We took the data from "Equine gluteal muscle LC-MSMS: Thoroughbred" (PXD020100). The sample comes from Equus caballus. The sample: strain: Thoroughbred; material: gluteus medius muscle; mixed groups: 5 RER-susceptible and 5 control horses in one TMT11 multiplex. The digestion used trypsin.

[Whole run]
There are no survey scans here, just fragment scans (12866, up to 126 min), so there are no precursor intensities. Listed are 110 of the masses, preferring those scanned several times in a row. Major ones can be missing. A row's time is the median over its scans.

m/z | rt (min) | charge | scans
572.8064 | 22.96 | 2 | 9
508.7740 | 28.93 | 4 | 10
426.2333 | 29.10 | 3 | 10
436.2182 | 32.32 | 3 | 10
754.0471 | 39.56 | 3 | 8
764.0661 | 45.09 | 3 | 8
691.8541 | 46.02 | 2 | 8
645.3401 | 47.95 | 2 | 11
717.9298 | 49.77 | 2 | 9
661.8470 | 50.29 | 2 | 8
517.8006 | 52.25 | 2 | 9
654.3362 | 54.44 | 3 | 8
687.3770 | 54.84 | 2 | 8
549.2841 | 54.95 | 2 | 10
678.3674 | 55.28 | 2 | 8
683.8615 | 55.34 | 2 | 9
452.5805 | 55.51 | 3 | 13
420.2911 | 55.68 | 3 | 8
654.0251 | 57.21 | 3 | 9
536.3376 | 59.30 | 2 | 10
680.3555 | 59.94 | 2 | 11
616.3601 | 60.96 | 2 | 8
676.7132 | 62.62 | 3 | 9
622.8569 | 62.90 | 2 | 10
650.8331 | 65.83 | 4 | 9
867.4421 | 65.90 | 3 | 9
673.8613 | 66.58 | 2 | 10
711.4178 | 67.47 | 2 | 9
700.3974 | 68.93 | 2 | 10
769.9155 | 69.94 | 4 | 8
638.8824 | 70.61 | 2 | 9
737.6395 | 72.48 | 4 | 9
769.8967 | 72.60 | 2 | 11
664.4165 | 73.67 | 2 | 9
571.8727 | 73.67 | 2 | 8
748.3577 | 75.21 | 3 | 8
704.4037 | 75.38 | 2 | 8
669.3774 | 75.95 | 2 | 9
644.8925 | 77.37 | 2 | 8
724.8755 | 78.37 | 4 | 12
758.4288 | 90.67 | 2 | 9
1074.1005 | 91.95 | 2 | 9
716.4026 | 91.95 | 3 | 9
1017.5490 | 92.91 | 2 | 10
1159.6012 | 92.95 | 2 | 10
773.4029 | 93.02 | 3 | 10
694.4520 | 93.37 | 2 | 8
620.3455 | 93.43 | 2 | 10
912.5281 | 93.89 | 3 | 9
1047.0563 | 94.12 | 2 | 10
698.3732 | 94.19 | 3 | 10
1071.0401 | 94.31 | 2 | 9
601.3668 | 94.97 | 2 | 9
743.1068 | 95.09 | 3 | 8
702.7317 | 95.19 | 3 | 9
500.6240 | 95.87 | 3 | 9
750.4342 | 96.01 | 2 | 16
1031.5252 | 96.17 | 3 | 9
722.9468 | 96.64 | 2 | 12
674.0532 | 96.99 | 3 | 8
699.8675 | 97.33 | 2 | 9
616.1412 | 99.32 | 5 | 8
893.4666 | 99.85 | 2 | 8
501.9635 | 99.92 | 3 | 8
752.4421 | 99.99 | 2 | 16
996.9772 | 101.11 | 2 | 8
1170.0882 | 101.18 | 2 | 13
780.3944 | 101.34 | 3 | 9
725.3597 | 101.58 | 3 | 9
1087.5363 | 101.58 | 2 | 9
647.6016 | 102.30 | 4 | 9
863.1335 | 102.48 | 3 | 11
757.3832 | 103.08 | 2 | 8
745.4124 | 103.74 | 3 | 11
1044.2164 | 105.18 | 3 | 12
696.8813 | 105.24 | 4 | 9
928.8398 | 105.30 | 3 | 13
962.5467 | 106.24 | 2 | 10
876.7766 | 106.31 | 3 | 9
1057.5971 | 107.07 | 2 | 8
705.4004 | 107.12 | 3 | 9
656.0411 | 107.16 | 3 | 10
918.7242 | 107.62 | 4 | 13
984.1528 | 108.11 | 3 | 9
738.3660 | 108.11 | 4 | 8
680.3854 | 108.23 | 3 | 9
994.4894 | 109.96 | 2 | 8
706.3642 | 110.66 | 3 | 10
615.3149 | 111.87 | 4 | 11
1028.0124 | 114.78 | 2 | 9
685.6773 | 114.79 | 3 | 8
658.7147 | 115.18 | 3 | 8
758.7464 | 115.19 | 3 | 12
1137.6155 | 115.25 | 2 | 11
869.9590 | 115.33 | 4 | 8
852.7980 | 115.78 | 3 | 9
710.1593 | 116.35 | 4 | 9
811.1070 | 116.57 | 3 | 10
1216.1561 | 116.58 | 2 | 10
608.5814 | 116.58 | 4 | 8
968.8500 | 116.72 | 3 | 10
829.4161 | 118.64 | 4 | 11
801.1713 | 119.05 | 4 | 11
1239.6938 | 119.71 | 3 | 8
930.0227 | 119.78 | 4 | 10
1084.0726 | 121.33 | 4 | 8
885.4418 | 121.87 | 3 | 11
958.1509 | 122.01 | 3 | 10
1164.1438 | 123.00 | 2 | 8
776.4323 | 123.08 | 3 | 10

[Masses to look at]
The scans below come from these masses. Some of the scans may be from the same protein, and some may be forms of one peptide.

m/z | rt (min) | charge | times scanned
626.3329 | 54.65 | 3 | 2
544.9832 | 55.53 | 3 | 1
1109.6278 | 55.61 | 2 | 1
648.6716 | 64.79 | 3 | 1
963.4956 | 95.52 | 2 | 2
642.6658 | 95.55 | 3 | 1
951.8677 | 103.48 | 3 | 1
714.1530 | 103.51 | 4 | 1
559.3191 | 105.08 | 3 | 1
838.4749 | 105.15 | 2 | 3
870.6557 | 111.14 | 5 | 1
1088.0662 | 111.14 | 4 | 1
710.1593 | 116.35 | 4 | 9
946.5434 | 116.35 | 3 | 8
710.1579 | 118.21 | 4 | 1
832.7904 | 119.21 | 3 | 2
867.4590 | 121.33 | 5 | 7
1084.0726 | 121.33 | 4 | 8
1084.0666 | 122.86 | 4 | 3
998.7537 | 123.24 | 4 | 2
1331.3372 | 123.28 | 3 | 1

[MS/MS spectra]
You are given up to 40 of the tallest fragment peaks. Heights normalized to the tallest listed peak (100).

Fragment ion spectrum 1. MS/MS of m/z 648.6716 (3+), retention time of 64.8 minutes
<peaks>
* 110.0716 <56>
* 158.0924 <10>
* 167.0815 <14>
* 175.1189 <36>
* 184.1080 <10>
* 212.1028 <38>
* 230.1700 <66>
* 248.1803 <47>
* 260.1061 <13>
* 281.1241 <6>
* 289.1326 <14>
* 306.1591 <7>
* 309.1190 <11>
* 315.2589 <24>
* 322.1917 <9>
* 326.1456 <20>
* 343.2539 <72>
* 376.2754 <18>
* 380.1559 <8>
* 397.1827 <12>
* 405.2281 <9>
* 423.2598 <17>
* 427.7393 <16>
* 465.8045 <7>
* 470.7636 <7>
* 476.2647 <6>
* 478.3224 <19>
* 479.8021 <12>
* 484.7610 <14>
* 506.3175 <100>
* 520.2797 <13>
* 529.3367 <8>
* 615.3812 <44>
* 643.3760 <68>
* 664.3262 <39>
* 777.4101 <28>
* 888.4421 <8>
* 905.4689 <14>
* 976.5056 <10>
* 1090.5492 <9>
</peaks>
Fragment matches: 175.1189 is y(1) | 306.1591 is y(2) | 405.2281 is y(3) | 476.2647 is y(4) | 664.3262 is y(6) | 777.4101 is y(7) | 905.4689 is y(8) | 976.5056 is y(9) | 1090.5492 is y(10) | 343.2539 is b(1) | 506.3175 is b(2) | 643.3760 is b(3) | 322.1917 is b(3)++ | 427.7393 is b(5)++ | 484.7610 is b(6)++ | 520.2797 is b(7)++ | 158.0924 is y(1)-NH3 | 289.1326 is y(2)-NH3 | 888.4421 is y(8)-NH3 | 315.2589 is a(1) | 478.3224 is a(2) | 615.3812 is a(3) | 184.1080 is int PN-CO | 212.1028 is int PN | 260.1061 is int GMA | 326.1456 is int PNN | 397.1827 is int PNNA | 110.0716 is imm. H | 230.1700 is whole tag
Proposed peptides:
* (tmt)-LYHPNNAQLGMAVMR | firm, 99%
Protein: [histone H3]-lysine(4) N-trimethyltransferase (SMYD1, A0A3Q2I5T8)

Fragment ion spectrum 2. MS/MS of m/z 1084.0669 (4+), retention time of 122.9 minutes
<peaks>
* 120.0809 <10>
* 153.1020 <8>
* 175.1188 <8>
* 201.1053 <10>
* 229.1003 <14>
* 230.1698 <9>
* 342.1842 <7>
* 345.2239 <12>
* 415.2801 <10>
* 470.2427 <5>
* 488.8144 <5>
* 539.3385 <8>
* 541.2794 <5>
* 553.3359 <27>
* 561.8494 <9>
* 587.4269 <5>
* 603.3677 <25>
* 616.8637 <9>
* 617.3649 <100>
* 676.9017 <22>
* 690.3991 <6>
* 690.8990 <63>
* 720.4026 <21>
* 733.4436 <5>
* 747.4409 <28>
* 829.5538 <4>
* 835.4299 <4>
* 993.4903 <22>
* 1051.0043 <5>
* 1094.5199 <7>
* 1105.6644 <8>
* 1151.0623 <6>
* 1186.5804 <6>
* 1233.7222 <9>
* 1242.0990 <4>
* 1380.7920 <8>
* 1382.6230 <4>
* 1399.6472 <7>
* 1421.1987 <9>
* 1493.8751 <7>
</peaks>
Fragment matches: 175.1188 is y(1) | 345.2239 is y(3) | 720.4026 is y(6) | 835.4299 is y(7) | 1399.6472 is y(12) | 993.4903 is y(15)++ | 587.4269 is b(1) | 829.5538 is b(3) | 415.2801 is b(3)++ | 488.8144 is b(4)++ | 1105.6644 is b(5) | 553.3359 is b(5)++ | 1233.7222 is b(6) | 617.3649 is b(6)++ | 1380.7920 is b(7) | 690.8990 is b(7)++ | 1493.8751 is b(8) | 747.4409 is b(8)++ | 1382.6230 is y(12)-NH3 | 201.1053 is int PM-CO | 229.1003 is int PM | 342.1842 is int LPM | 470.2427 is int PMLQ | 541.2794 is int PMLQA | 120.0809 is imm. F | 230.1698 is whole tag
Proposed peptides:
* (tmt)-K(tmt)IEFEQFLPMLQAISNNK(tmt)DQGSYEDFVEGLR | good, 90%
Protein: Myosin light chain 1/3, skeletal muscle isoform (MYL1, F6ZGD1)

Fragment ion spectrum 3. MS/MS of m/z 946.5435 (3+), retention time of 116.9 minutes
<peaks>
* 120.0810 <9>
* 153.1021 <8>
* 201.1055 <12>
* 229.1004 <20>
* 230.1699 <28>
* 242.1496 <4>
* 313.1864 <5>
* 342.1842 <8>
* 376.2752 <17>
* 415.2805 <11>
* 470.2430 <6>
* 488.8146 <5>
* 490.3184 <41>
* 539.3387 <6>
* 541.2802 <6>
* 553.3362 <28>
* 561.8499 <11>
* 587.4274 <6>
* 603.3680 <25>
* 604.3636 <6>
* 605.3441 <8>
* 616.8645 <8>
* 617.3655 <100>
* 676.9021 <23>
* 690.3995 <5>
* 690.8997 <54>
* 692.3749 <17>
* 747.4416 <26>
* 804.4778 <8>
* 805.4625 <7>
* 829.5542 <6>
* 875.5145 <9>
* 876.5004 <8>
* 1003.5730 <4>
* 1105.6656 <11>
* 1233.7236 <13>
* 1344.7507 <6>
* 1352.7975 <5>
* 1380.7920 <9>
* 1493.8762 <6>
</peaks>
Compared with scan 2, this peptide measures about 1495.63 Da lighter. Shared peaks include scan 2's b(5), b(5)++, b(6), b(6)++, b(7), b(7)++, b(8) and b(8)++.
Fragment matches: 376.2752 is y(1) | 490.3184 is y(2) | 604.3636 is y(3) | 804.4778 is y(5) | 875.5145 is y(6) | 1003.5730 is y(7) | 1344.7507 is y(10) | 587.4274 is b(1) | 829.5542 is b(3) | 415.2805 is b(3)++ | 488.8146 is b(4)++ | 1105.6656 is b(5) | 553.3362 is b(5)++ | 1233.7236 is b(6) | 617.3655 is b(6)++ | 1380.7920 is b(7) | 690.8997 is b(7)++ | 1493.8762 is b(8) | 747.4416 is b(8)++ | 1352.7975 is a(7) | 201.1055 is int PM-CO | 229.1004 is int PM | 242.1496 is int LQ | 313.1864 is int LQA | 342.1842 is int LPM | 470.2430 is int PMLQ | 541.2802 is int PMLQA | 120.0810 is imm. F | 230.1699 is whole tag
Proposed peptides:
* (tmt)-K(tmt)IEFEQFLPMLQAISNNK(tmt) | firm, 99%
Protein: Myosin light chain 1/3, skeletal muscle isoform (MYL1, F6ZGD1)

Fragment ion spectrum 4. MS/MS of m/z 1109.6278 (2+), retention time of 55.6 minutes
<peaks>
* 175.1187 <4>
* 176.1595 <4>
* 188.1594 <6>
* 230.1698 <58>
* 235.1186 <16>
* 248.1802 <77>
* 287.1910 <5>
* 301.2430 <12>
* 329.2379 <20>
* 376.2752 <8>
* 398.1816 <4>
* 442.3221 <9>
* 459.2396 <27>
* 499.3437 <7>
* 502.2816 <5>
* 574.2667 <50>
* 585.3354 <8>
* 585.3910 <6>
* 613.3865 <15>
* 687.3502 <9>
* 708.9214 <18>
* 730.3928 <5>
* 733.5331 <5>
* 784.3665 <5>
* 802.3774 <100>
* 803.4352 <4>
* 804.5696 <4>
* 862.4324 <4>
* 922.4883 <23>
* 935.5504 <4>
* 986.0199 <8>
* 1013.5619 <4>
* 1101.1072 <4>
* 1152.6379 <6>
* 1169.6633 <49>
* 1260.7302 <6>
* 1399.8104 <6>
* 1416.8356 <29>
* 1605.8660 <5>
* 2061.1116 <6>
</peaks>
Fragment matches: 376.2752 is y(1) | 733.5331 is y(2) | 804.5696 is y(3) | 1605.8660 is y(10) | 803.4352 is y(10)++ | 329.2379 is b(1) | 442.3221 is b(2) | 499.3437 is b(3) | 613.3865 is b(4) | 301.2430 is a(1) | 585.3910 is a(4) | 1101.1072 is p-NH3++ | 230.1698 is whole tag
Proposed peptides:
* (tmt)-VLGNPSNEEMNAK(tmt)K(tmt) | good, 90%
Protein: Myosin light chain 1/3, skeletal muscle isoform (MYL1, F6ZGD1)

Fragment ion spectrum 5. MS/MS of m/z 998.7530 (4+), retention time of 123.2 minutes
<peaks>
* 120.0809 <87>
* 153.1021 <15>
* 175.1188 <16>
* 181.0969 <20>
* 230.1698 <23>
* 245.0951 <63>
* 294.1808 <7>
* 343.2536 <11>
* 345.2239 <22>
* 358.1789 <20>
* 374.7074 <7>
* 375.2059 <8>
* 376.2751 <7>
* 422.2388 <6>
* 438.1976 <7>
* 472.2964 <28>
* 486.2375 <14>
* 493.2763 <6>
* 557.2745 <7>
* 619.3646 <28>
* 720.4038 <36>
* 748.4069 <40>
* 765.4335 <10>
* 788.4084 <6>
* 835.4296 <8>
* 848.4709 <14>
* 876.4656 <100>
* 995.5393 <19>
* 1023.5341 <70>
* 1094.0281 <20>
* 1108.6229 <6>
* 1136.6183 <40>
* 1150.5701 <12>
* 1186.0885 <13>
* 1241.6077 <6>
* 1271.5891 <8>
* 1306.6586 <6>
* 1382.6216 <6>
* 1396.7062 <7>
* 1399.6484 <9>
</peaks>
Relative to scan 2, this peptide measures about 341.26 Da lighter. Shared peaks include that scan's y(1), y(3), y(6), y(7) and y(12).
Fragment matches: 175.1188 is y(1) | 345.2239 is y(3) | 720.4038 is y(6) | 835.4296 is y(7) | 1271.5891 is y(11) | 1399.6484 is y(12) | 1094.0281 is y(17)++ | 1150.5701 is y(18)++ | 1186.0885 is y(19)++ | 1306.6586 is y(21)++ | 343.2536 is b(1) | 472.2964 is b(2) | 619.3646 is b(3) | 748.4069 is b(4) | 876.4656 is b(5) | 1023.5341 is b(6) | 1136.6183 is b(7) | 1382.6216 is y(12)-NH3 | 1241.6077 is y(20)-NH3++ | 848.4709 is a(5) | 995.5393 is a(6) | 1108.6229 is a(7) | 245.0951 is int PM(ox) | 358.1789 is int LPM(ox) | 486.2375 is int PM(ox)LQ | 557.2745 is int PM(ox)LQA | 120.0809 is imm. F | 230.1698 is whole tag
Proposed peptides:
* (tmt)-IEFEQFLPM(ox)LQAISNNK(tmt)DQGSYEDFVEGLR | firm, 98%
Protein: Myosin light chain 1/3, skeletal muscle isoform (MYL1, F6ZGD1)

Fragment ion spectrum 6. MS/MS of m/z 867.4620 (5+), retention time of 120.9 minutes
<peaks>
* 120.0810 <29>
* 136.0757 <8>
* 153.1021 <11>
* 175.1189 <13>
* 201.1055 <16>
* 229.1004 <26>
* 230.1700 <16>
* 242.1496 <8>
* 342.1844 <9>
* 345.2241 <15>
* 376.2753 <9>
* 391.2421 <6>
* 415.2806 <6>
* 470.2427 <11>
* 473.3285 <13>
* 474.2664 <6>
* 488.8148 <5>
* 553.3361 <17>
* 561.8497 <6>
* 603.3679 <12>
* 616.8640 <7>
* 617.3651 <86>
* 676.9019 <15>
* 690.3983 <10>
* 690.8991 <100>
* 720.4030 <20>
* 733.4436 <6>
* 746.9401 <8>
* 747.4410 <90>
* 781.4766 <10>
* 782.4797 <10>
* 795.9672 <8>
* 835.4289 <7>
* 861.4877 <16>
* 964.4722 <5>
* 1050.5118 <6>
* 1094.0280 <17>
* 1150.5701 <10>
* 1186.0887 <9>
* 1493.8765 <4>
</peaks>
Same neutral mass as scan 2, at another charge, but 2 min earlier. Shared peaks include scan 2's b(6)++, b(7)++, b(8), b(8)++, y(1), y(3), y(6) and y(7).
Fragment matches: 175.1189 is y(1) | 345.2241 is y(3) | 474.2664 is y(4) | 720.4030 is y(6) | 835.4289 is y(7) | 964.4722 is y(8) | 1050.5118 is y(16)++ | 1094.0280 is y(17)++ | 1150.5701 is y(18)++ | 1186.0887 is y(19)++ | 415.2806 is b(3)++ | 488.8148 is b(4)++ | 553.3361 is b(5)++ | 617.3651 is b(6)++ | 690.8991 is b(7)++ | 1493.8765 is b(8) | 747.4410 is b(8)++ | 795.9672 is b(9)++ | 861.4877 is b(10)++ | 201.1055 is int PM-CO | 229.1004 is int PM | 242.1496 is int LQ | 342.1844 is int LPM | 470.2427 is int PMLQ | 120.0810 is imm. F | 136.0757 is imm. Y | 230.1700 is whole tag
Proposed peptides:
* (tmt)-K(tmt)IEFEQFLPMLQAISNNK(tmt)DQGSYEDFVEGLR | firm, 99%
Protein: Myosin light chain 1/3, skeletal muscle isoform (MYL1, F6ZGD1)

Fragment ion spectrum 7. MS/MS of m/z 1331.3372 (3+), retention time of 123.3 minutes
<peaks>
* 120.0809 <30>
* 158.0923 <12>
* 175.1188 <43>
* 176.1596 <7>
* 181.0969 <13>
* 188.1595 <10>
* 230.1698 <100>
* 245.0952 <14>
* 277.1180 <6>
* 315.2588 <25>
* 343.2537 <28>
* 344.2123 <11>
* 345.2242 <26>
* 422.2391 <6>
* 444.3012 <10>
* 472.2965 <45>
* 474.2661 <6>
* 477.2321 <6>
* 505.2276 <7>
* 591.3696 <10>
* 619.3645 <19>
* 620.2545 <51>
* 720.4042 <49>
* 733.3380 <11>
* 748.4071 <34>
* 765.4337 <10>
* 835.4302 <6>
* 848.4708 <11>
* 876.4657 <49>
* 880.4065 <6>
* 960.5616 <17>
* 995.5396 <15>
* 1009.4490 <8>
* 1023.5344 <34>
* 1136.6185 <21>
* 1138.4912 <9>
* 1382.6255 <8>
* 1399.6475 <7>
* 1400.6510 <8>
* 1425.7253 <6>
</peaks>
Same neutral mass as scan 5, in a different charge state and at about the same time. Shared peaks include that scan's b(5), b(6), b(7), y(1), y(3), y(6), y(7) and y(12).
Fragment matches: 175.1188 is y(1) | 345.2242 is y(3) | 474.2661 is y(4) | 720.4042 is y(6) | 835.4302 is y(7) | 1399.6475 is y(12) | 343.2537 is b(1) | 472.2965 is b(2) | 619.3645 is b(3) | 748.4071 is b(4) | 876.4657 is b(5) | 1023.5344 is b(6) | 1136.6185 is b(7) | 158.0923 is y(1)-NH3 | 1382.6255 is y(12)-NH3 | 315.2588 is a(1) | 444.3012 is a(2) | 591.3696 is a(3) | 848.4708 is a(5) | 995.5396 is a(6) | 245.0952 is int PM(ox) | 277.1180 is int EF | 120.0809 is imm. F | 230.1698 is whole tag | 1400.6510 is y(12) isotope
Proposed peptides:
* (tmt)-IEFEQFLPM(ox)LQAISNNK(tmt)DQGSYEDFVEGLR | good, 90%
Protein: Myosin light chain 1/3, skeletal muscle isoform (MYL1, F6ZGD1)

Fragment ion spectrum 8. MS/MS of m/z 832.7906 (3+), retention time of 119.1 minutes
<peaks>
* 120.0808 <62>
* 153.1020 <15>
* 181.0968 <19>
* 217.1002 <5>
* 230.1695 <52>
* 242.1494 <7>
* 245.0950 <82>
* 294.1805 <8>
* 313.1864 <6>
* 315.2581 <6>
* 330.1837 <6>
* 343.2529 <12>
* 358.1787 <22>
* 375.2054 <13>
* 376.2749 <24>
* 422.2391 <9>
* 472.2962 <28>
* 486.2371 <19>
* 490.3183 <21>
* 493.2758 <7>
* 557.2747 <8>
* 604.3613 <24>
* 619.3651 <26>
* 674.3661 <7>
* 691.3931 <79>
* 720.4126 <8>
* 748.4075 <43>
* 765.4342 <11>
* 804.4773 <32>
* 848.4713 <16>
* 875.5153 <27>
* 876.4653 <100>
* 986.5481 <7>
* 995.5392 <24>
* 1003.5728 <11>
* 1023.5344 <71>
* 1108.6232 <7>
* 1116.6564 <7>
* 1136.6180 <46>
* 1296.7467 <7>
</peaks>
Against scan 5, this peptide measures about 1495.63 Da lighter. Recurring here: that scan's b(1), b(2), b(3), b(4), b(5), b(6) and b(7).
Fragment matches: 376.2749 is y(1) | 490.3183 is y(2) | 604.3613 is y(3) | 691.3931 is y(4) | 804.4773 is y(5) | 875.5153 is y(6) | 1003.5728 is y(7) | 1116.6564 is y(8) | 343.2529 is b(1) | 472.2962 is b(2) | 619.3651 is b(3) | 748.4075 is b(4) | 876.4653 is b(5) | 1023.5344 is b(6) | 1136.6180 is b(7) | 674.3661 is y(4)-NH3 | 986.5481 is y(7)-NH3 | 1296.7467 is y(10)-CH4SO | 315.2581 is a(1) | 720.4126 is a(4) | 848.4713 is a(5) | 995.5392 is a(6) | 1108.6232 is a(7) | 217.1002 is int PM(ox)-CO | 242.1494 is int LQ | 245.0950 is int PM(ox) | 313.1864 is int LQA | 358.1787 is int LPM(ox) | 486.2371 is int PM(ox)LQ | 557.2747 is int PM(ox)LQA | 120.0808 is imm. F | 230.1695 is whole tag
Proposed peptides:
* (tmt)-IEFEQFLPM(ox)LQAISNNK(tmt) | firm, 98%
Protein: Myosin light chain 1/3, skeletal muscle isoform (MYL1, F6ZGD1)

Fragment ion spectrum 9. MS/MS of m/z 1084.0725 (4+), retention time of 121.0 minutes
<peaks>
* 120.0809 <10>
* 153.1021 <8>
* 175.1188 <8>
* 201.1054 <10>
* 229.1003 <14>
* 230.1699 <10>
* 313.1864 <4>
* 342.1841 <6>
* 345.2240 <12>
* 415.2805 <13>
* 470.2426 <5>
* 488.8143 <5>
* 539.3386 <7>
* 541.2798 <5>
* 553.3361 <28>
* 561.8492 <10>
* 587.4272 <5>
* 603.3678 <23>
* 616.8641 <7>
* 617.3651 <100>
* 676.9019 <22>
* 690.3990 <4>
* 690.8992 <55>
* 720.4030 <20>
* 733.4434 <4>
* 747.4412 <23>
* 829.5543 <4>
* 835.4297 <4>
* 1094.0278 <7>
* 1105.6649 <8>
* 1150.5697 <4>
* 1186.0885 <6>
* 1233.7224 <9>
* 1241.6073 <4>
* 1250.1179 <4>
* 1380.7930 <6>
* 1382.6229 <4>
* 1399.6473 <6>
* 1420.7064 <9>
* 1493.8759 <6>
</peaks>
Same neutral mass as scan 6, in a different charge state and at about the same time. Recurring here: that scan's b(8)++, y(1), y(3), y(6), y(7), y(17)++, y(18)++ and y(19)++.
Fragment matches: 175.1188 is y(1) | 345.2240 is y(3) | 720.4030 is y(6) | 835.4297 is y(7) | 1399.6473 is y(12) | 1094.0278 is y(17)++ | 1150.5697 is y(18)++ | 1186.0885 is y(19)++ | 1250.1179 is y(20)++ | 1420.7064 is y(23)++ | 587.4272 is b(1) | 829.5543 is b(3) | 415.2805 is b(3)++ | 488.8143 is b(4)++ | 1105.6649 is b(5) | 553.3361 is b(5)++ | 1233.7224 is b(6) | 617.3651 is b(6)++ | 1380.7930 is b(7) | 690.8992 is b(7)++ | 1493.8759 is b(8) | 747.4412 is b(8)++ | 1382.6229 is y(12)-NH3 | 1241.6073 is y(20)-NH3++ | 201.1054 is int PM-CO | 229.1003 is int PM | 313.1864 is int LQA | 342.1841 is int LPM | 470.2426 is int PMLQ | 541.2798 is int PMLQA | 120.0809 is imm. F | 230.1699 is whole tag
Proposed peptides:
* (tmt)-K(tmt)IEFEQFLPMLQAISNNK(tmt)DQGSYEDFVEGLR | firm, 99%
Protein: Myosin light chain 1/3, skeletal muscle isoform (MYL1, F6ZGD1)

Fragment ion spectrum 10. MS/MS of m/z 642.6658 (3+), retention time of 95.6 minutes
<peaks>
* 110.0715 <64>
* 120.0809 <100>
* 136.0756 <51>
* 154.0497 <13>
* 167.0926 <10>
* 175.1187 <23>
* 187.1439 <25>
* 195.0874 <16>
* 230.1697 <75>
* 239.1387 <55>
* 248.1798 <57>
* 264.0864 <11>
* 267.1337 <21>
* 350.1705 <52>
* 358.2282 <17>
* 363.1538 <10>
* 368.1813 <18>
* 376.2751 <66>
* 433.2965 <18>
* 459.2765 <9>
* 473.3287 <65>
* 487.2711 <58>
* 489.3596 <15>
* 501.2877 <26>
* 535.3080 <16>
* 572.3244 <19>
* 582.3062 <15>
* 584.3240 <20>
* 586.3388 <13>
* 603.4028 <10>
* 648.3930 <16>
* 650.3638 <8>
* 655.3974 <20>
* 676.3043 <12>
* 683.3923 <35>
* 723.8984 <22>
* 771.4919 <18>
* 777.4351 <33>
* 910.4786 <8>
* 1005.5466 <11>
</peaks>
Fragment matches: 175.1187 is y(1) | 582.3062 is y(4) | 910.4786 is y(7) | 358.2282 is b(1) | 487.2711 is b(2) | 584.3240 is b(3) | 683.3923 is b(4) | 459.2765 is a(2) | 655.3974 is a(4) | 120.0809 is imm. F | 136.0756 is imm. Y | 230.1697 is whole tag
Proposed peptides:
* (tmt)-QEPVFADTNLYMLR | firm, 99%
Protein: [histone H3]-lysine(4) N-trimethyltransferase (SMYD1, A0A3Q2I5T8)

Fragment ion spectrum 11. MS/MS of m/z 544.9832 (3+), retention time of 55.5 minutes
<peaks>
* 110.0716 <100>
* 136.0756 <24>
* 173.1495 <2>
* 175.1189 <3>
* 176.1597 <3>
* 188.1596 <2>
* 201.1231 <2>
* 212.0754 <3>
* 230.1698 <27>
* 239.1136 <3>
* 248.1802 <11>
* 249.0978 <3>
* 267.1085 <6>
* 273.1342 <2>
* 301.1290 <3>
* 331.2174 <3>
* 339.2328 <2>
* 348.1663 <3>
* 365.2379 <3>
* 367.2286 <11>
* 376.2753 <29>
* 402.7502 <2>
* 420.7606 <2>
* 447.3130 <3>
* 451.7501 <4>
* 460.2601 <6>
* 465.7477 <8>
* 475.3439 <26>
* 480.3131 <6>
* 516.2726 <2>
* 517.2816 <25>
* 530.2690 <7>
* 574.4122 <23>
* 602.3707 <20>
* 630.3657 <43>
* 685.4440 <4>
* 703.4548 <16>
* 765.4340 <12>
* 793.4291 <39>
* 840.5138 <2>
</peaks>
Fragment matches: 376.2753 is y(1) | 475.3439 is y(2) | 574.4122 is y(3) | 703.4548 is y(4) | 840.5138 is y(5) | 420.7606 is y(5)++ | 331.2174 is b(1) | 460.2601 is b(2) | 517.2816 is b(3) | 630.3657 is b(4) | 793.4291 is b(5) | 465.7477 is b(6)++ | 530.2690 is b(7)++ | 685.4440 is y(4)-H2O | 602.3707 is a(4) | 765.4340 is a(5) | 239.1136 is int HE-CO | 249.0978 is int HE-H2O | 267.1085 is int HE | 273.1342 is int YH-CO | 301.1290 is int YH | 110.0716 is imm. H | 136.0756 is imm. Y | 230.1698 is whole tag
Proposed peptides:
* (tmt)-TEGLYHEVVK(tmt) | firm, 99%
Protein: [histone H3]-lysine(4) N-trimethyltransferase (SMYD1, A0A3Q2I5T8)

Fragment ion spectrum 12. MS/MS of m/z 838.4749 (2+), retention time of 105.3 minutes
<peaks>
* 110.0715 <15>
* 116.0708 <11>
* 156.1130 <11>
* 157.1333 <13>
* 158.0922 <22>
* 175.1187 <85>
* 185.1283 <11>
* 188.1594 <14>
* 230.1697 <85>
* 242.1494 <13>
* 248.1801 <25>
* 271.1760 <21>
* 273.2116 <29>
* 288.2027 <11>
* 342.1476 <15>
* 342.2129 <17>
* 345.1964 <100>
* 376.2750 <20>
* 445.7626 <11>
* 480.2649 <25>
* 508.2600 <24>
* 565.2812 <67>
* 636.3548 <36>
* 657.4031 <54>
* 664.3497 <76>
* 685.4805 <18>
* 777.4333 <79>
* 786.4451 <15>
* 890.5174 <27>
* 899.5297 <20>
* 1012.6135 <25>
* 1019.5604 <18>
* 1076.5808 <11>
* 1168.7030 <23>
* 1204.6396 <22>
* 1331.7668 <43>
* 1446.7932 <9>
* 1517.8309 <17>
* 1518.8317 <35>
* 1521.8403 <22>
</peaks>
Fragment matches: 175.1187 is y(1) | 288.2027 is y(2) | 657.4031 is y(7) | 786.4451 is y(8) | 899.5297 is y(9) | 1012.6135 is y(10) | 1168.7030 is y(12) | 1331.7668 is y(13) | 345.1964 is b(1) | 508.2600 is b(2) | 565.2812 is b(3) | 664.3497 is b(4) | 777.4333 is b(5) | 890.5174 is b(6) | 1019.5604 is b(7) | 1076.5808 is b(8) | 1204.6396 is b(10) | 158.0922 is y(1)-NH3 | 271.1760 is y(2)-NH3 | 342.2129 is y(3)-NH3 | 480.2649 is a(2) | 636.3548 is a(4) | 157.1333 is int LA-CO | 185.1283 is int LA | 242.1494 is int AGL | 230.1697 is whole tag
Proposed peptides:
* (tmt)-DYGVLLEGAGLALR | firm, 99%
Protein: Thioredoxin-dependent peroxide reductase, mitochondrial (PRDX3, F6Z7J2)

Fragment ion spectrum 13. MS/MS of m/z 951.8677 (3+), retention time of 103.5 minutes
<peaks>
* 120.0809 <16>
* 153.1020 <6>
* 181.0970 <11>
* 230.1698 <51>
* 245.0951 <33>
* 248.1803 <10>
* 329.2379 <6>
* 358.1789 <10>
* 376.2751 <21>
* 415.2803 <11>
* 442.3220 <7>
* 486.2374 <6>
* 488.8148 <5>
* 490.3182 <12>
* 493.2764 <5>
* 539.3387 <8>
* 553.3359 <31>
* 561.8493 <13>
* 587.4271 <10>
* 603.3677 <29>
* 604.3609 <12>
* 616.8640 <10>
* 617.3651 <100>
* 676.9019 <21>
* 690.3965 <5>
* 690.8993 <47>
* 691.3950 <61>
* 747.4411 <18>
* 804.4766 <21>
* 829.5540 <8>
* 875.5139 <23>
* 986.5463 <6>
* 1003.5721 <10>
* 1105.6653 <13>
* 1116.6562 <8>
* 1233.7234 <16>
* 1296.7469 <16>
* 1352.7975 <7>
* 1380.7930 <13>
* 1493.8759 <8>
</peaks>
Compared with scan 3, this peptide measures about 15.97 Da heavier. Shared peaks include that scan's b(8), b(8)++, y(1), y(2), y(3), y(5), y(6) and y(7).
Fragment matches: 376.2751 is y(1) | 490.3182 is y(2) | 604.3609 is y(3) | 691.3950 is y(4) | 804.4766 is y(5) | 875.5139 is y(6) | 1003.5721 is y(7) | 1116.6562 is y(8) | 587.4271 is b(1) | 829.5540 is b(3) | 415.2803 is b(3)++ | 488.8148 is b(4)++ | 1105.6653 is b(5) | 553.3359 is b(5)++ | 1233.7234 is b(6) | 617.3651 is b(6)++ | 1380.7930 is b(7) | 690.8993 is b(7)++ | 1493.8759 is b(8) | 747.4411 is b(8)++ | 986.5463 is y(7)-NH3 | 1296.7469 is y(10)-CH4SO | 1352.7975 is a(7) | 245.0951 is int PM(ox) | 358.1789 is int LPM(ox) | 486.2374 is int PM(ox)LQ | 120.0809 is imm. F | 230.1698 is whole tag
Proposed peptides:
* (tmt)-K(tmt)IEFEQFLPM(ox)LQAISNNK(tmt) | firm, 98%
Protein: Myosin light chain 1/3, skeletal muscle isoform (MYL1, F6ZGD1)

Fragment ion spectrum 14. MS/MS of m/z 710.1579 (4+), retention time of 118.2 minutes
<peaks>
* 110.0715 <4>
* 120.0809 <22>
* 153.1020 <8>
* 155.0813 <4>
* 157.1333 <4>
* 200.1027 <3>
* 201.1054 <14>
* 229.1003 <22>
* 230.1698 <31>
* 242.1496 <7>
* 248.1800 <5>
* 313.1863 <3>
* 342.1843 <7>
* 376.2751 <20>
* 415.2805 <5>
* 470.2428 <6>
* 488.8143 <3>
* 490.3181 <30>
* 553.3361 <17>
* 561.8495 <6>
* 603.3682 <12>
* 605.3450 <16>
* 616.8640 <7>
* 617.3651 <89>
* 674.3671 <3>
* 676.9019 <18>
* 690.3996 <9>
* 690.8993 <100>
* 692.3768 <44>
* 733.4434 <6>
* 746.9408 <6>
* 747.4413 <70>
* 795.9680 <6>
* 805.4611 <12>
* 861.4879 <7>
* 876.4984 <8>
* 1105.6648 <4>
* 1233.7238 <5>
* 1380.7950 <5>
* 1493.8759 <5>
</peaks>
The same neutral mass as scan 3, in a different charge state. The peaks in common include scan 3's b(6), b(6)++, b(7), b(7)++, b(8), b(8)++, y(1) and y(2).
Fragment matches: 376.2751 is y(1) | 490.3181 is y(2) | 415.2805 is b(3)++ | 488.8143 is b(4)++ | 1105.6648 is b(5) | 553.3361 is b(5)++ | 1233.7238 is b(6) | 617.3651 is b(6)++ | 1380.7950 is b(7) | 690.8993 is b(7)++ | 1493.8759 is b(8) | 747.4413 is b(8)++ | 795.9680 is b(9)++ | 861.4879 is b(10)++ | 674.3671 is y(4)-NH3 | 200.1027 is int QA | 201.1054 is int PM-CO | 229.1003 is int PM | 242.1496 is int LQ | 313.1863 is int LQA | 342.1843 is int LPM | 470.2428 is int PMLQ | 120.0809 is imm. F | 230.1698 is whole tag
Proposed peptides:
* (tmt)-K(tmt)IEFEQFLPMLQAISNNK(tmt) | firm, 99%
Protein: Myosin light chain 1/3, skeletal muscle isoform (MYL1, F6ZGD1)

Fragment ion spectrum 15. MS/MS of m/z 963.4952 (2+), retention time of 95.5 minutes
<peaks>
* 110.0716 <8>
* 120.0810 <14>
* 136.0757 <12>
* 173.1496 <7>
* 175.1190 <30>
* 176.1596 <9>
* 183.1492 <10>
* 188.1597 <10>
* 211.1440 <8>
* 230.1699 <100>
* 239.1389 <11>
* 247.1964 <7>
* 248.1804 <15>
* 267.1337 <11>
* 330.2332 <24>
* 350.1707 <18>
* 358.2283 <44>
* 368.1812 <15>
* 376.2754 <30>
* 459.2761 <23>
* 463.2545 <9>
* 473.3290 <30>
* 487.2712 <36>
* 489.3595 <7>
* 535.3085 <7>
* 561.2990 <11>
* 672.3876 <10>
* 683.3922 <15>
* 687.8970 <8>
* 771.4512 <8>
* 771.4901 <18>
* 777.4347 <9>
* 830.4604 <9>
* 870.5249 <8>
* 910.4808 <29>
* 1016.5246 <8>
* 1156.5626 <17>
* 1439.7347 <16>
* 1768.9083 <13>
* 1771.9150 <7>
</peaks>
Same neutral mass as scan 10, in a different charge state and at about the same time. The peaks in common include scan 10's b(1), b(2), b(4), y(1) and y(7).
Fragment matches: 175.1190 is y(1) | 910.4808 is y(7) | 1439.7347 is y(12) | 358.2283 is b(1) | 487.2712 is b(2) | 683.3922 is b(4) | 830.4604 is b(5) | 1016.5246 is b(7) | 330.2332 is a(1) | 459.2761 is a(2) | 120.0810 is imm. F | 136.0757 is imm. Y | 230.1699 is whole tag
Proposed peptides:
* (tmt)-QEPVFADTNLYMLR | good, 90%
Protein: [histone H3]-lysine(4) N-trimethyltransferase (SMYD1, A0A3Q2I5T8)

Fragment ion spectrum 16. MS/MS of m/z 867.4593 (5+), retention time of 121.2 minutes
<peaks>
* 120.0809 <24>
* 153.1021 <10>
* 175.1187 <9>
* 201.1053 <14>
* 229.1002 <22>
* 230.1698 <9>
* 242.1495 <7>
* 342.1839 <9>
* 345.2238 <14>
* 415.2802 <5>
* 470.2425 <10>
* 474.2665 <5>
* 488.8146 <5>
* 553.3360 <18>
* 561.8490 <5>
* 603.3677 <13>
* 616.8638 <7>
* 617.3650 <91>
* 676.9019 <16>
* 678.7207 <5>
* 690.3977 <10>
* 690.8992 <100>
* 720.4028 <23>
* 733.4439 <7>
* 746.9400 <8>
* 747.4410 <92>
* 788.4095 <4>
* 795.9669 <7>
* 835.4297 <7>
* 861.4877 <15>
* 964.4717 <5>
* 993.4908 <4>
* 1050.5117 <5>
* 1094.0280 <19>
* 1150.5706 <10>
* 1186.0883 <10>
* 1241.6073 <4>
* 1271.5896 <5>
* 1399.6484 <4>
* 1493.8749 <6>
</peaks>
The same neutral mass as scan 9, at another charge and at about the same time. Shared peaks include scan 9's y(1), y(3), y(6), y(7), y(12), y(17)++, y(18)++ and y(19)++.
Fragment matches: 175.1187 is y(1) | 345.2238 is y(3) | 474.2665 is y(4) | 720.4028 is y(6) | 835.4297 is y(7) | 964.4717 is y(8) | 1271.5896 is y(11) | 1399.6484 is y(12) | 993.4908 is y(15)++ | 1050.5117 is y(16)++ | 1094.0280 is y(17)++ | 1150.5706 is y(18)++ | 1186.0883 is y(19)++ | 415.2802 is b(3)++ | 488.8146 is b(4)++ | 553.3360 is b(5)++ | 617.3650 is b(6)++ | 690.8992 is b(7)++ | 1493.8749 is b(8) | 747.4410 is b(8)++ | 795.9669 is b(9)++ | 861.4877 is b(10)++ | 1241.6073 is y(20)-NH3++ | 201.1053 is int PM-CO | 229.1002 is int PM | 242.1495 is int LQ | 342.1839 is int LPM | 470.2425 is int PMLQ | 120.0809 is imm. F | 230.1698 is whole tag
Proposed peptides:
* (tmt)-K(tmt)IEFEQFLPMLQAISNNK(tmt)DQGSYEDFVEGLR | firm, 99%
Protein: Myosin light chain 1/3, skeletal muscle isoform (MYL1, F6ZGD1)

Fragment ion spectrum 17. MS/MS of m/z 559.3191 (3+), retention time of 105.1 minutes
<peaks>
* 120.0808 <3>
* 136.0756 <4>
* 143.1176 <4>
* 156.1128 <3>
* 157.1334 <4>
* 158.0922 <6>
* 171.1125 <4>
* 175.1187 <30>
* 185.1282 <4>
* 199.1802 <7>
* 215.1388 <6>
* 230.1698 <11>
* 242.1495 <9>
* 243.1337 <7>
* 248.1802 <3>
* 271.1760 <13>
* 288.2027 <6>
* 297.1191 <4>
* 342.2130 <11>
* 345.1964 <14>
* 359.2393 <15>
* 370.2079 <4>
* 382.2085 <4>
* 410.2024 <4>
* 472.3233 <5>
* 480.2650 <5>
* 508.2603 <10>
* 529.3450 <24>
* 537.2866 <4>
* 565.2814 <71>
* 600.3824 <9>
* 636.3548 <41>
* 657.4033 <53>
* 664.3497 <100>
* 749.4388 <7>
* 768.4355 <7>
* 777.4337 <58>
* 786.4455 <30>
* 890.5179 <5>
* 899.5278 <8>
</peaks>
The same neutral mass as scan 12, at another charge and at about the same time. Shared peaks include scan 12's b(4), b(5), b(6), y(1), y(2), y(7), y(8) and y(9).
Fragment matches: 175.1187 is y(1) | 288.2027 is y(2) | 359.2393 is y(3) | 472.3233 is y(4) | 529.3450 is y(5) | 600.3824 is y(6) | 657.4033 is y(7) | 786.4455 is y(8) | 899.5278 is y(9) | 345.1964 is b(1) | 508.2603 is b(2) | 565.2814 is b(3) | 664.3497 is b(4) | 777.4337 is b(5) | 890.5179 is b(6) | 158.0922 is y(1)-NH3 | 271.1760 is y(2)-NH3 | 342.2130 is y(3)-NH3 | 768.4355 is y(8)-H2O | 480.2650 is a(2) | 537.2866 is a(3) | 636.3548 is a(4) | 749.4388 is a(5) | 143.1176 is int GL-CO | 157.1334 is int LA-CO | 171.1125 is int GL | 185.1282 is int LA | 215.1388 is int LE-CO | 242.1495 is int AGL | 243.1337 is int LE | 136.0756 is imm. Y | 230.1698 is whole tag
Proposed peptides:
* (tmt)-DYGVLLEGAGLALR | firm, 99%
Protein: Thioredoxin-dependent peroxide reductase, mitochondrial (PRDX3, F6Z7J2)

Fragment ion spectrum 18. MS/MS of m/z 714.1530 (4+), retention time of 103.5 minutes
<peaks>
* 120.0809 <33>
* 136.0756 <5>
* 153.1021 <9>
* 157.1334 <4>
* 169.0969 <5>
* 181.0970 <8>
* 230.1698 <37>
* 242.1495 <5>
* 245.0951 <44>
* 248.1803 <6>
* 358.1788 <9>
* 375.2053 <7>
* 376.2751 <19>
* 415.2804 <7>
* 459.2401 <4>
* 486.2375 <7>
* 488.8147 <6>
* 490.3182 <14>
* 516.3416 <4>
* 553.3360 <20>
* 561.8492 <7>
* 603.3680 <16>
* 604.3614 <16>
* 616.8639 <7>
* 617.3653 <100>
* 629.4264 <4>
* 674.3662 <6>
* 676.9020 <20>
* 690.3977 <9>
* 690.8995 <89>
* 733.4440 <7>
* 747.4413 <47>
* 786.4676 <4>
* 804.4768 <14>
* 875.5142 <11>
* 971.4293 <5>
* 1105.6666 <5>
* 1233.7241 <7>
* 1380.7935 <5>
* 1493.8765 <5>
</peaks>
The same neutral mass as scan 13, in a different charge state and at about the same time. Shared peaks include scan 13's b(7)++, b(8), b(8)++, y(1), y(2), y(3), y(5) and y(6).
Fragment matches: 376.2751 is y(1) | 490.3182 is y(2) | 604.3614 is y(3) | 804.4768 is y(5) | 875.5142 is y(6) | 415.2804 is b(3)++ | 488.8147 is b(4)++ | 1105.6666 is b(5) | 553.3360 is b(5)++ | 1233.7241 is b(6) | 617.3653 is b(6)++ | 1380.7935 is b(7) | 690.8995 is b(7)++ | 1493.8765 is b(8) | 747.4413 is b(8)++ | 674.3662 is y(4)-NH3 | 786.4676 is y(5)-H2O | 242.1495 is int LQ | 245.0951 is int PM(ox) | 358.1788 is int LPM(ox) | 486.2375 is int PM(ox)LQ | 120.0809 is imm. F | 230.1698 is whole tag
Proposed peptides:
* (tmt)-K(tmt)IEFEQFLPM(ox)LQAISNNK(tmt) | firm, 99%
Protein: Myosin light chain 1/3, skeletal muscle isoform (MYL1, F6ZGD1)

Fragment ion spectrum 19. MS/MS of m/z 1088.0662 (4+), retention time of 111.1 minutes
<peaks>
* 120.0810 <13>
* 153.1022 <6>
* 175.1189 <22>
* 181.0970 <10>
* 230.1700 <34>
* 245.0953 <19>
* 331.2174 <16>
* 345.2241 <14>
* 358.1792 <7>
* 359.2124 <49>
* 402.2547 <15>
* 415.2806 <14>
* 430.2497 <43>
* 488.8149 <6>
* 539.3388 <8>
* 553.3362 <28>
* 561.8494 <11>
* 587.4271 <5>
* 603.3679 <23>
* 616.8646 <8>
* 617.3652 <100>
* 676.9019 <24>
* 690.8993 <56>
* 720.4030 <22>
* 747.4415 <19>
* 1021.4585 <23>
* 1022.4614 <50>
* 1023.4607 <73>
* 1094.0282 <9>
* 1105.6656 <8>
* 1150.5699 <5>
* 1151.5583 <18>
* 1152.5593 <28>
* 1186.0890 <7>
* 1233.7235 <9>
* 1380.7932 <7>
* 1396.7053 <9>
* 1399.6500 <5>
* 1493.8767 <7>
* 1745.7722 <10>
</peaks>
Relative to scan 6, this peptide measures about 15.96 Da heavier. Recurring here: scan 6's b(8), b(8)++, y(1), y(3), y(6), y(17)++, y(18)++ and y(19)++.
Fragment matches: 175.1189 is y(1) | 345.2241 is y(3) | 720.4030 is y(6) | 1399.6500 is y(12) | 1094.0282 is y(17)++ | 1150.5699 is y(18)++ | 1186.0890 is y(19)++ | 587.4271 is b(1) | 415.2806 is b(3)++ | 488.8149 is b(4)++ | 1105.6656 is b(5) | 553.3362 is b(5)++ | 1233.7235 is b(6) | 617.3652 is b(6)++ | 1380.7932 is b(7) | 690.8993 is b(7)++ | 1493.8767 is b(8) | 747.4415 is b(8)++ | 245.0953 is int PM(ox) | 358.1792 is int LPM(ox) | 120.0810 is imm. F | 230.1700 is whole tag
Proposed peptides:
* (tmt)-K(tmt)IEFEQFLPM(ox)LQAISNNK(tmt)DQGSYEDFVEGLR | good, 90%
Protein: Myosin light chain 1/3, skeletal muscle isoform (MYL1, F6ZGD1)

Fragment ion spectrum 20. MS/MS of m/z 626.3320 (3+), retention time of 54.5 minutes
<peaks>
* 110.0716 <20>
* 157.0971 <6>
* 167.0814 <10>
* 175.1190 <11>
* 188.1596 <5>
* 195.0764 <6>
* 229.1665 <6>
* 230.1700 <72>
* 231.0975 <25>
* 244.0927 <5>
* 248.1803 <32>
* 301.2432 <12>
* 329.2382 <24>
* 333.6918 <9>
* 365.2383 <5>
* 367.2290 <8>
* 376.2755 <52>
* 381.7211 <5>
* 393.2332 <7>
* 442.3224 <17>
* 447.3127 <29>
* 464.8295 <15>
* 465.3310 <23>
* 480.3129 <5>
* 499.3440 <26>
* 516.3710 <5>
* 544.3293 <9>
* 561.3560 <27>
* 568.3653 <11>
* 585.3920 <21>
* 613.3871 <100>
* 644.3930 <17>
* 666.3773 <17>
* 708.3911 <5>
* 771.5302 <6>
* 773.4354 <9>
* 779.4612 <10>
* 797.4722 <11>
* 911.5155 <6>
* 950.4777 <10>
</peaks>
Compared with scan 4, this peptide measures about 341.27 Da lighter. The peaks in common include scan 4's b(1), b(2), b(3), b(4) and y(1).
Fragment matches: 376.2755 is y(1) | 447.3127 is y(2) | 561.3560 is y(3) | 708.3911 is y(4) | 329.2382 is b(1) | 442.3224 is b(2) | 499.3440 is b(3) | 613.3871 is b(4) | 797.4722 is b(6) | 911.5155 is b(7) | 544.3293 is y(3)-NH3 | 644.3930 is y(4)-CH4SO | 773.4354 is y(5)-CH4SO | 779.4612 is b(6)-H2O | 301.2432 is a(1) | 585.3920 is a(4) | 244.0927 is int NE | 230.1700 is whole tag
Proposed peptides:
* (tmt)-VLGNPSNEEM(ox)NAK(tmt) | firm, 99%
Protein: Myosin light chain 1/3, skeletal muscle isoform (MYL1, F6ZGD1)

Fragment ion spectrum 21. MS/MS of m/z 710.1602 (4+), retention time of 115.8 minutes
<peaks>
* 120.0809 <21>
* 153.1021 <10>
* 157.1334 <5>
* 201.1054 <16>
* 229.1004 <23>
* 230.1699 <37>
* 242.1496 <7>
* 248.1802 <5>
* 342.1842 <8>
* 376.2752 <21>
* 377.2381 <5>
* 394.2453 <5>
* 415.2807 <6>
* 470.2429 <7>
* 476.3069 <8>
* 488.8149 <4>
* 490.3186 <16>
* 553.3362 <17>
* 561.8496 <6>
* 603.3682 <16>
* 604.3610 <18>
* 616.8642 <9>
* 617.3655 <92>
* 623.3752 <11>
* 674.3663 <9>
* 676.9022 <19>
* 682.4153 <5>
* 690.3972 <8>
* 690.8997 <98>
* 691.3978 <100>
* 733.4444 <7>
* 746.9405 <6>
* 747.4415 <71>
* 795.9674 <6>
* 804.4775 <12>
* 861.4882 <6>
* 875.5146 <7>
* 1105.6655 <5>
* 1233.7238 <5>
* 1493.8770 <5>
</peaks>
The same neutral mass as scan 3, in a different charge state. Shared peaks include that scan's b(7)++, b(8), b(8)++, y(1), y(2), y(3), y(5) and y(6).
Fragment matches: 376.2752 is y(1) | 490.3186 is y(2) | 604.3610 is y(3) | 691.3978 is y(4) | 804.4775 is y(5) | 875.5146 is y(6) | 415.2807 is b(3)++ | 488.8149 is b(4)++ | 1105.6655 is b(5) | 553.3362 is b(5)++ | 1233.7238 is b(6) | 617.3655 is b(6)++ | 690.8997 is b(7)++ | 1493.8770 is b(8) | 747.4415 is b(8)++ | 795.9674 is b(9)++ | 861.4882 is b(10)++ | 674.3663 is y(4)-NH3 | 201.1054 is int PM-CO | 229.1004 is int PM | 242.1496 is int LQ | 342.1842 is int LPM | 470.2429 is int PMLQ | 120.0809 is imm. F | 230.1699 is whole tag
Proposed peptides:
* (tmt)-K(tmt)IEFEQFLPMLQAISNNK(tmt) | firm, 99%
Protein: Myosin light chain 1/3, skeletal muscle isoform (MYL1, F6ZGD1)

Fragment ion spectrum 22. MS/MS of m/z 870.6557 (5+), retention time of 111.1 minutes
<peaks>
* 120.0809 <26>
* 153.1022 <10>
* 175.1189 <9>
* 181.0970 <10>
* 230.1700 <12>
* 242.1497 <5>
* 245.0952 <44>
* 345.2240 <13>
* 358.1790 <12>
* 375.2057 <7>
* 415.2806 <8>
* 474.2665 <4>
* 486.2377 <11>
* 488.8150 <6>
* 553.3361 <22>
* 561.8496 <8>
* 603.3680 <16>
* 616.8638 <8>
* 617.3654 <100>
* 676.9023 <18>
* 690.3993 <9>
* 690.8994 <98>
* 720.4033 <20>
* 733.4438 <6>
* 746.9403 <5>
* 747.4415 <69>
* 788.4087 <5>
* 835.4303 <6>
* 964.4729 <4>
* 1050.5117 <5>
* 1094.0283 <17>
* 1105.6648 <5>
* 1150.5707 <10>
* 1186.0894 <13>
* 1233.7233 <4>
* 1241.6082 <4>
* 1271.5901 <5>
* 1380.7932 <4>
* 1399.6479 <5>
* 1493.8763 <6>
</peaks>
Same neutral mass as scan 19, in a different charge state and at about the same time. The peaks in common include that scan's b(8)++, y(1), y(3), y(6), y(12), y(17)++, y(18)++ and y(19)++.
Fragment matches: 175.1189 is y(1) | 345.2240 is y(3) | 474.2665 is y(4) | 720.4033 is y(6) | 835.4303 is y(7) | 964.4729 is y(8) | 1271.5901 is y(11) | 1399.6479 is y(12) | 1050.5117 is y(16)++ | 1094.0283 is y(17)++ | 1150.5707 is y(18)++ | 1186.0894 is y(19)++ | 415.2806 is b(3)++ | 488.8150 is b(4)++ | 1105.6648 is b(5) | 553.3361 is b(5)++ | 1233.7233 is b(6) | 617.3654 is b(6)++ | 1380.7932 is b(7) | 690.8994 is b(7)++ | 1493.8763 is b(8) | 747.4415 is b(8)++ | 1241.6082 is y(20)-NH3++ | 242.1497 is int LQ | 245.0952 is int PM(ox) | 358.1790 is int LPM(ox) | 486.2377 is int PM(ox)LQ | 120.0809 is imm. F | 230.1700 is whole tag
Proposed peptides:
* (tmt)-K(tmt)IEFEQFLPM(ox)LQAISNNK(tmt)DQGSYEDFVEGLR | firm, 98%
Protein: Myosin light chain 1/3, skeletal muscle isoform (MYL1, F6ZGD1)

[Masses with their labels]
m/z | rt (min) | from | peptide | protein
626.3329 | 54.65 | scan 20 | (tmt)-VLGNPSNEEM(ox)NAK(tmt) | MYL1
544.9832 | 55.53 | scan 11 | (tmt)-TEGLYHEVVK(tmt) | SMYD1
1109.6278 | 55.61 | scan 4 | (tmt)-VLGNPSNEEMNAK(tmt)K(tmt) | MYL1
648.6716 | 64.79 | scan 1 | (tmt)-LYHPNNAQLGMAVMR | SMYD1
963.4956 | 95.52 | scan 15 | (tmt)-QEPVFADTNLYMLR | SMYD1
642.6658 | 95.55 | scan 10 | (tmt)-QEPVFADTNLYMLR | SMYD1
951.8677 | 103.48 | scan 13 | (tmt)-K(tmt)IEFEQFLPM(ox)LQAISNNK(tmt) | MYL1
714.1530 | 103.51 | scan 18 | (tmt)-K(tmt)IEFEQFLPM(ox)LQAISNNK(tmt) | MYL1
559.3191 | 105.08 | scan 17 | (tmt)-DYGVLLEGAGLALR | PRDX3
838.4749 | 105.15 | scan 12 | (tmt)-DYGVLLEGAGLALR | PRDX3
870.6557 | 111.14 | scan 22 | (tmt)-K(tmt)IEFEQFLPM(ox)LQAISNNK(tmt)DQGSYEDFVEGLR | MYL1
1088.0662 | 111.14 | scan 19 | (tmt)-K(tmt)IEFEQFLPM(ox)LQAISNNK(tmt)DQGSYEDFVEGLR | MYL1
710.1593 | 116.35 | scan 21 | (tmt)-K(tmt)IEFEQFLPMLQAISNNK(tmt) | MYL1
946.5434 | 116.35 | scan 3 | (tmt)-K(tmt)IEFEQFLPMLQAISNNK(tmt) | MYL1
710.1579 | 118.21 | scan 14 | (tmt)-K(tmt)IEFEQFLPMLQAISNNK(tmt) | MYL1
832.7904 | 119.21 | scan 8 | (tmt)-IEFEQFLPM(ox)LQAISNNK(tmt) | MYL1
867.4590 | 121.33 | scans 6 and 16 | (tmt)-K(tmt)IEFEQFLPMLQAISNNK(tmt)DQGSYEDFVEGLR | MYL1
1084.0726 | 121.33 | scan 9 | (tmt)-K(tmt)IEFEQFLPMLQAISNNK(tmt)DQGSYEDFVEGLR | MYL1
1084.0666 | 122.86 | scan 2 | (tmt)-K(tmt)IEFEQFLPMLQAISNNK(tmt)DQGSYEDFVEGLR | MYL1
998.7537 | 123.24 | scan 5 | (tmt)-IEFEQFLPM(ox)LQAISNNK(tmt)DQGSYEDFVEGLR | MYL1
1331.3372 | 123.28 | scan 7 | (tmt)-IEFEQFLPM(ox)LQAISNNK(tmt)DQGSYEDFVEGLR | MYL1

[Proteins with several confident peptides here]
- Scans 1, 10, 11 and 15: 3 peptides of [histone H3]-lysine(4) N-trimethyltransferase (SMYD1, A0A3Q2I5T8). These scans cover residues 382-391, 400-413 and 445-459 of its 551 residues.
- Scans 2, 3, 4, 5, 6, 7, 8, 9, 13, 14, 16, 18, 19, 20, 21 and 22: 6 peptides of Myosin light chain 1/3, skeletal muscle isoform (MYL1, F6ZGD1). These scans cover residues 93-136 of its 193 residues.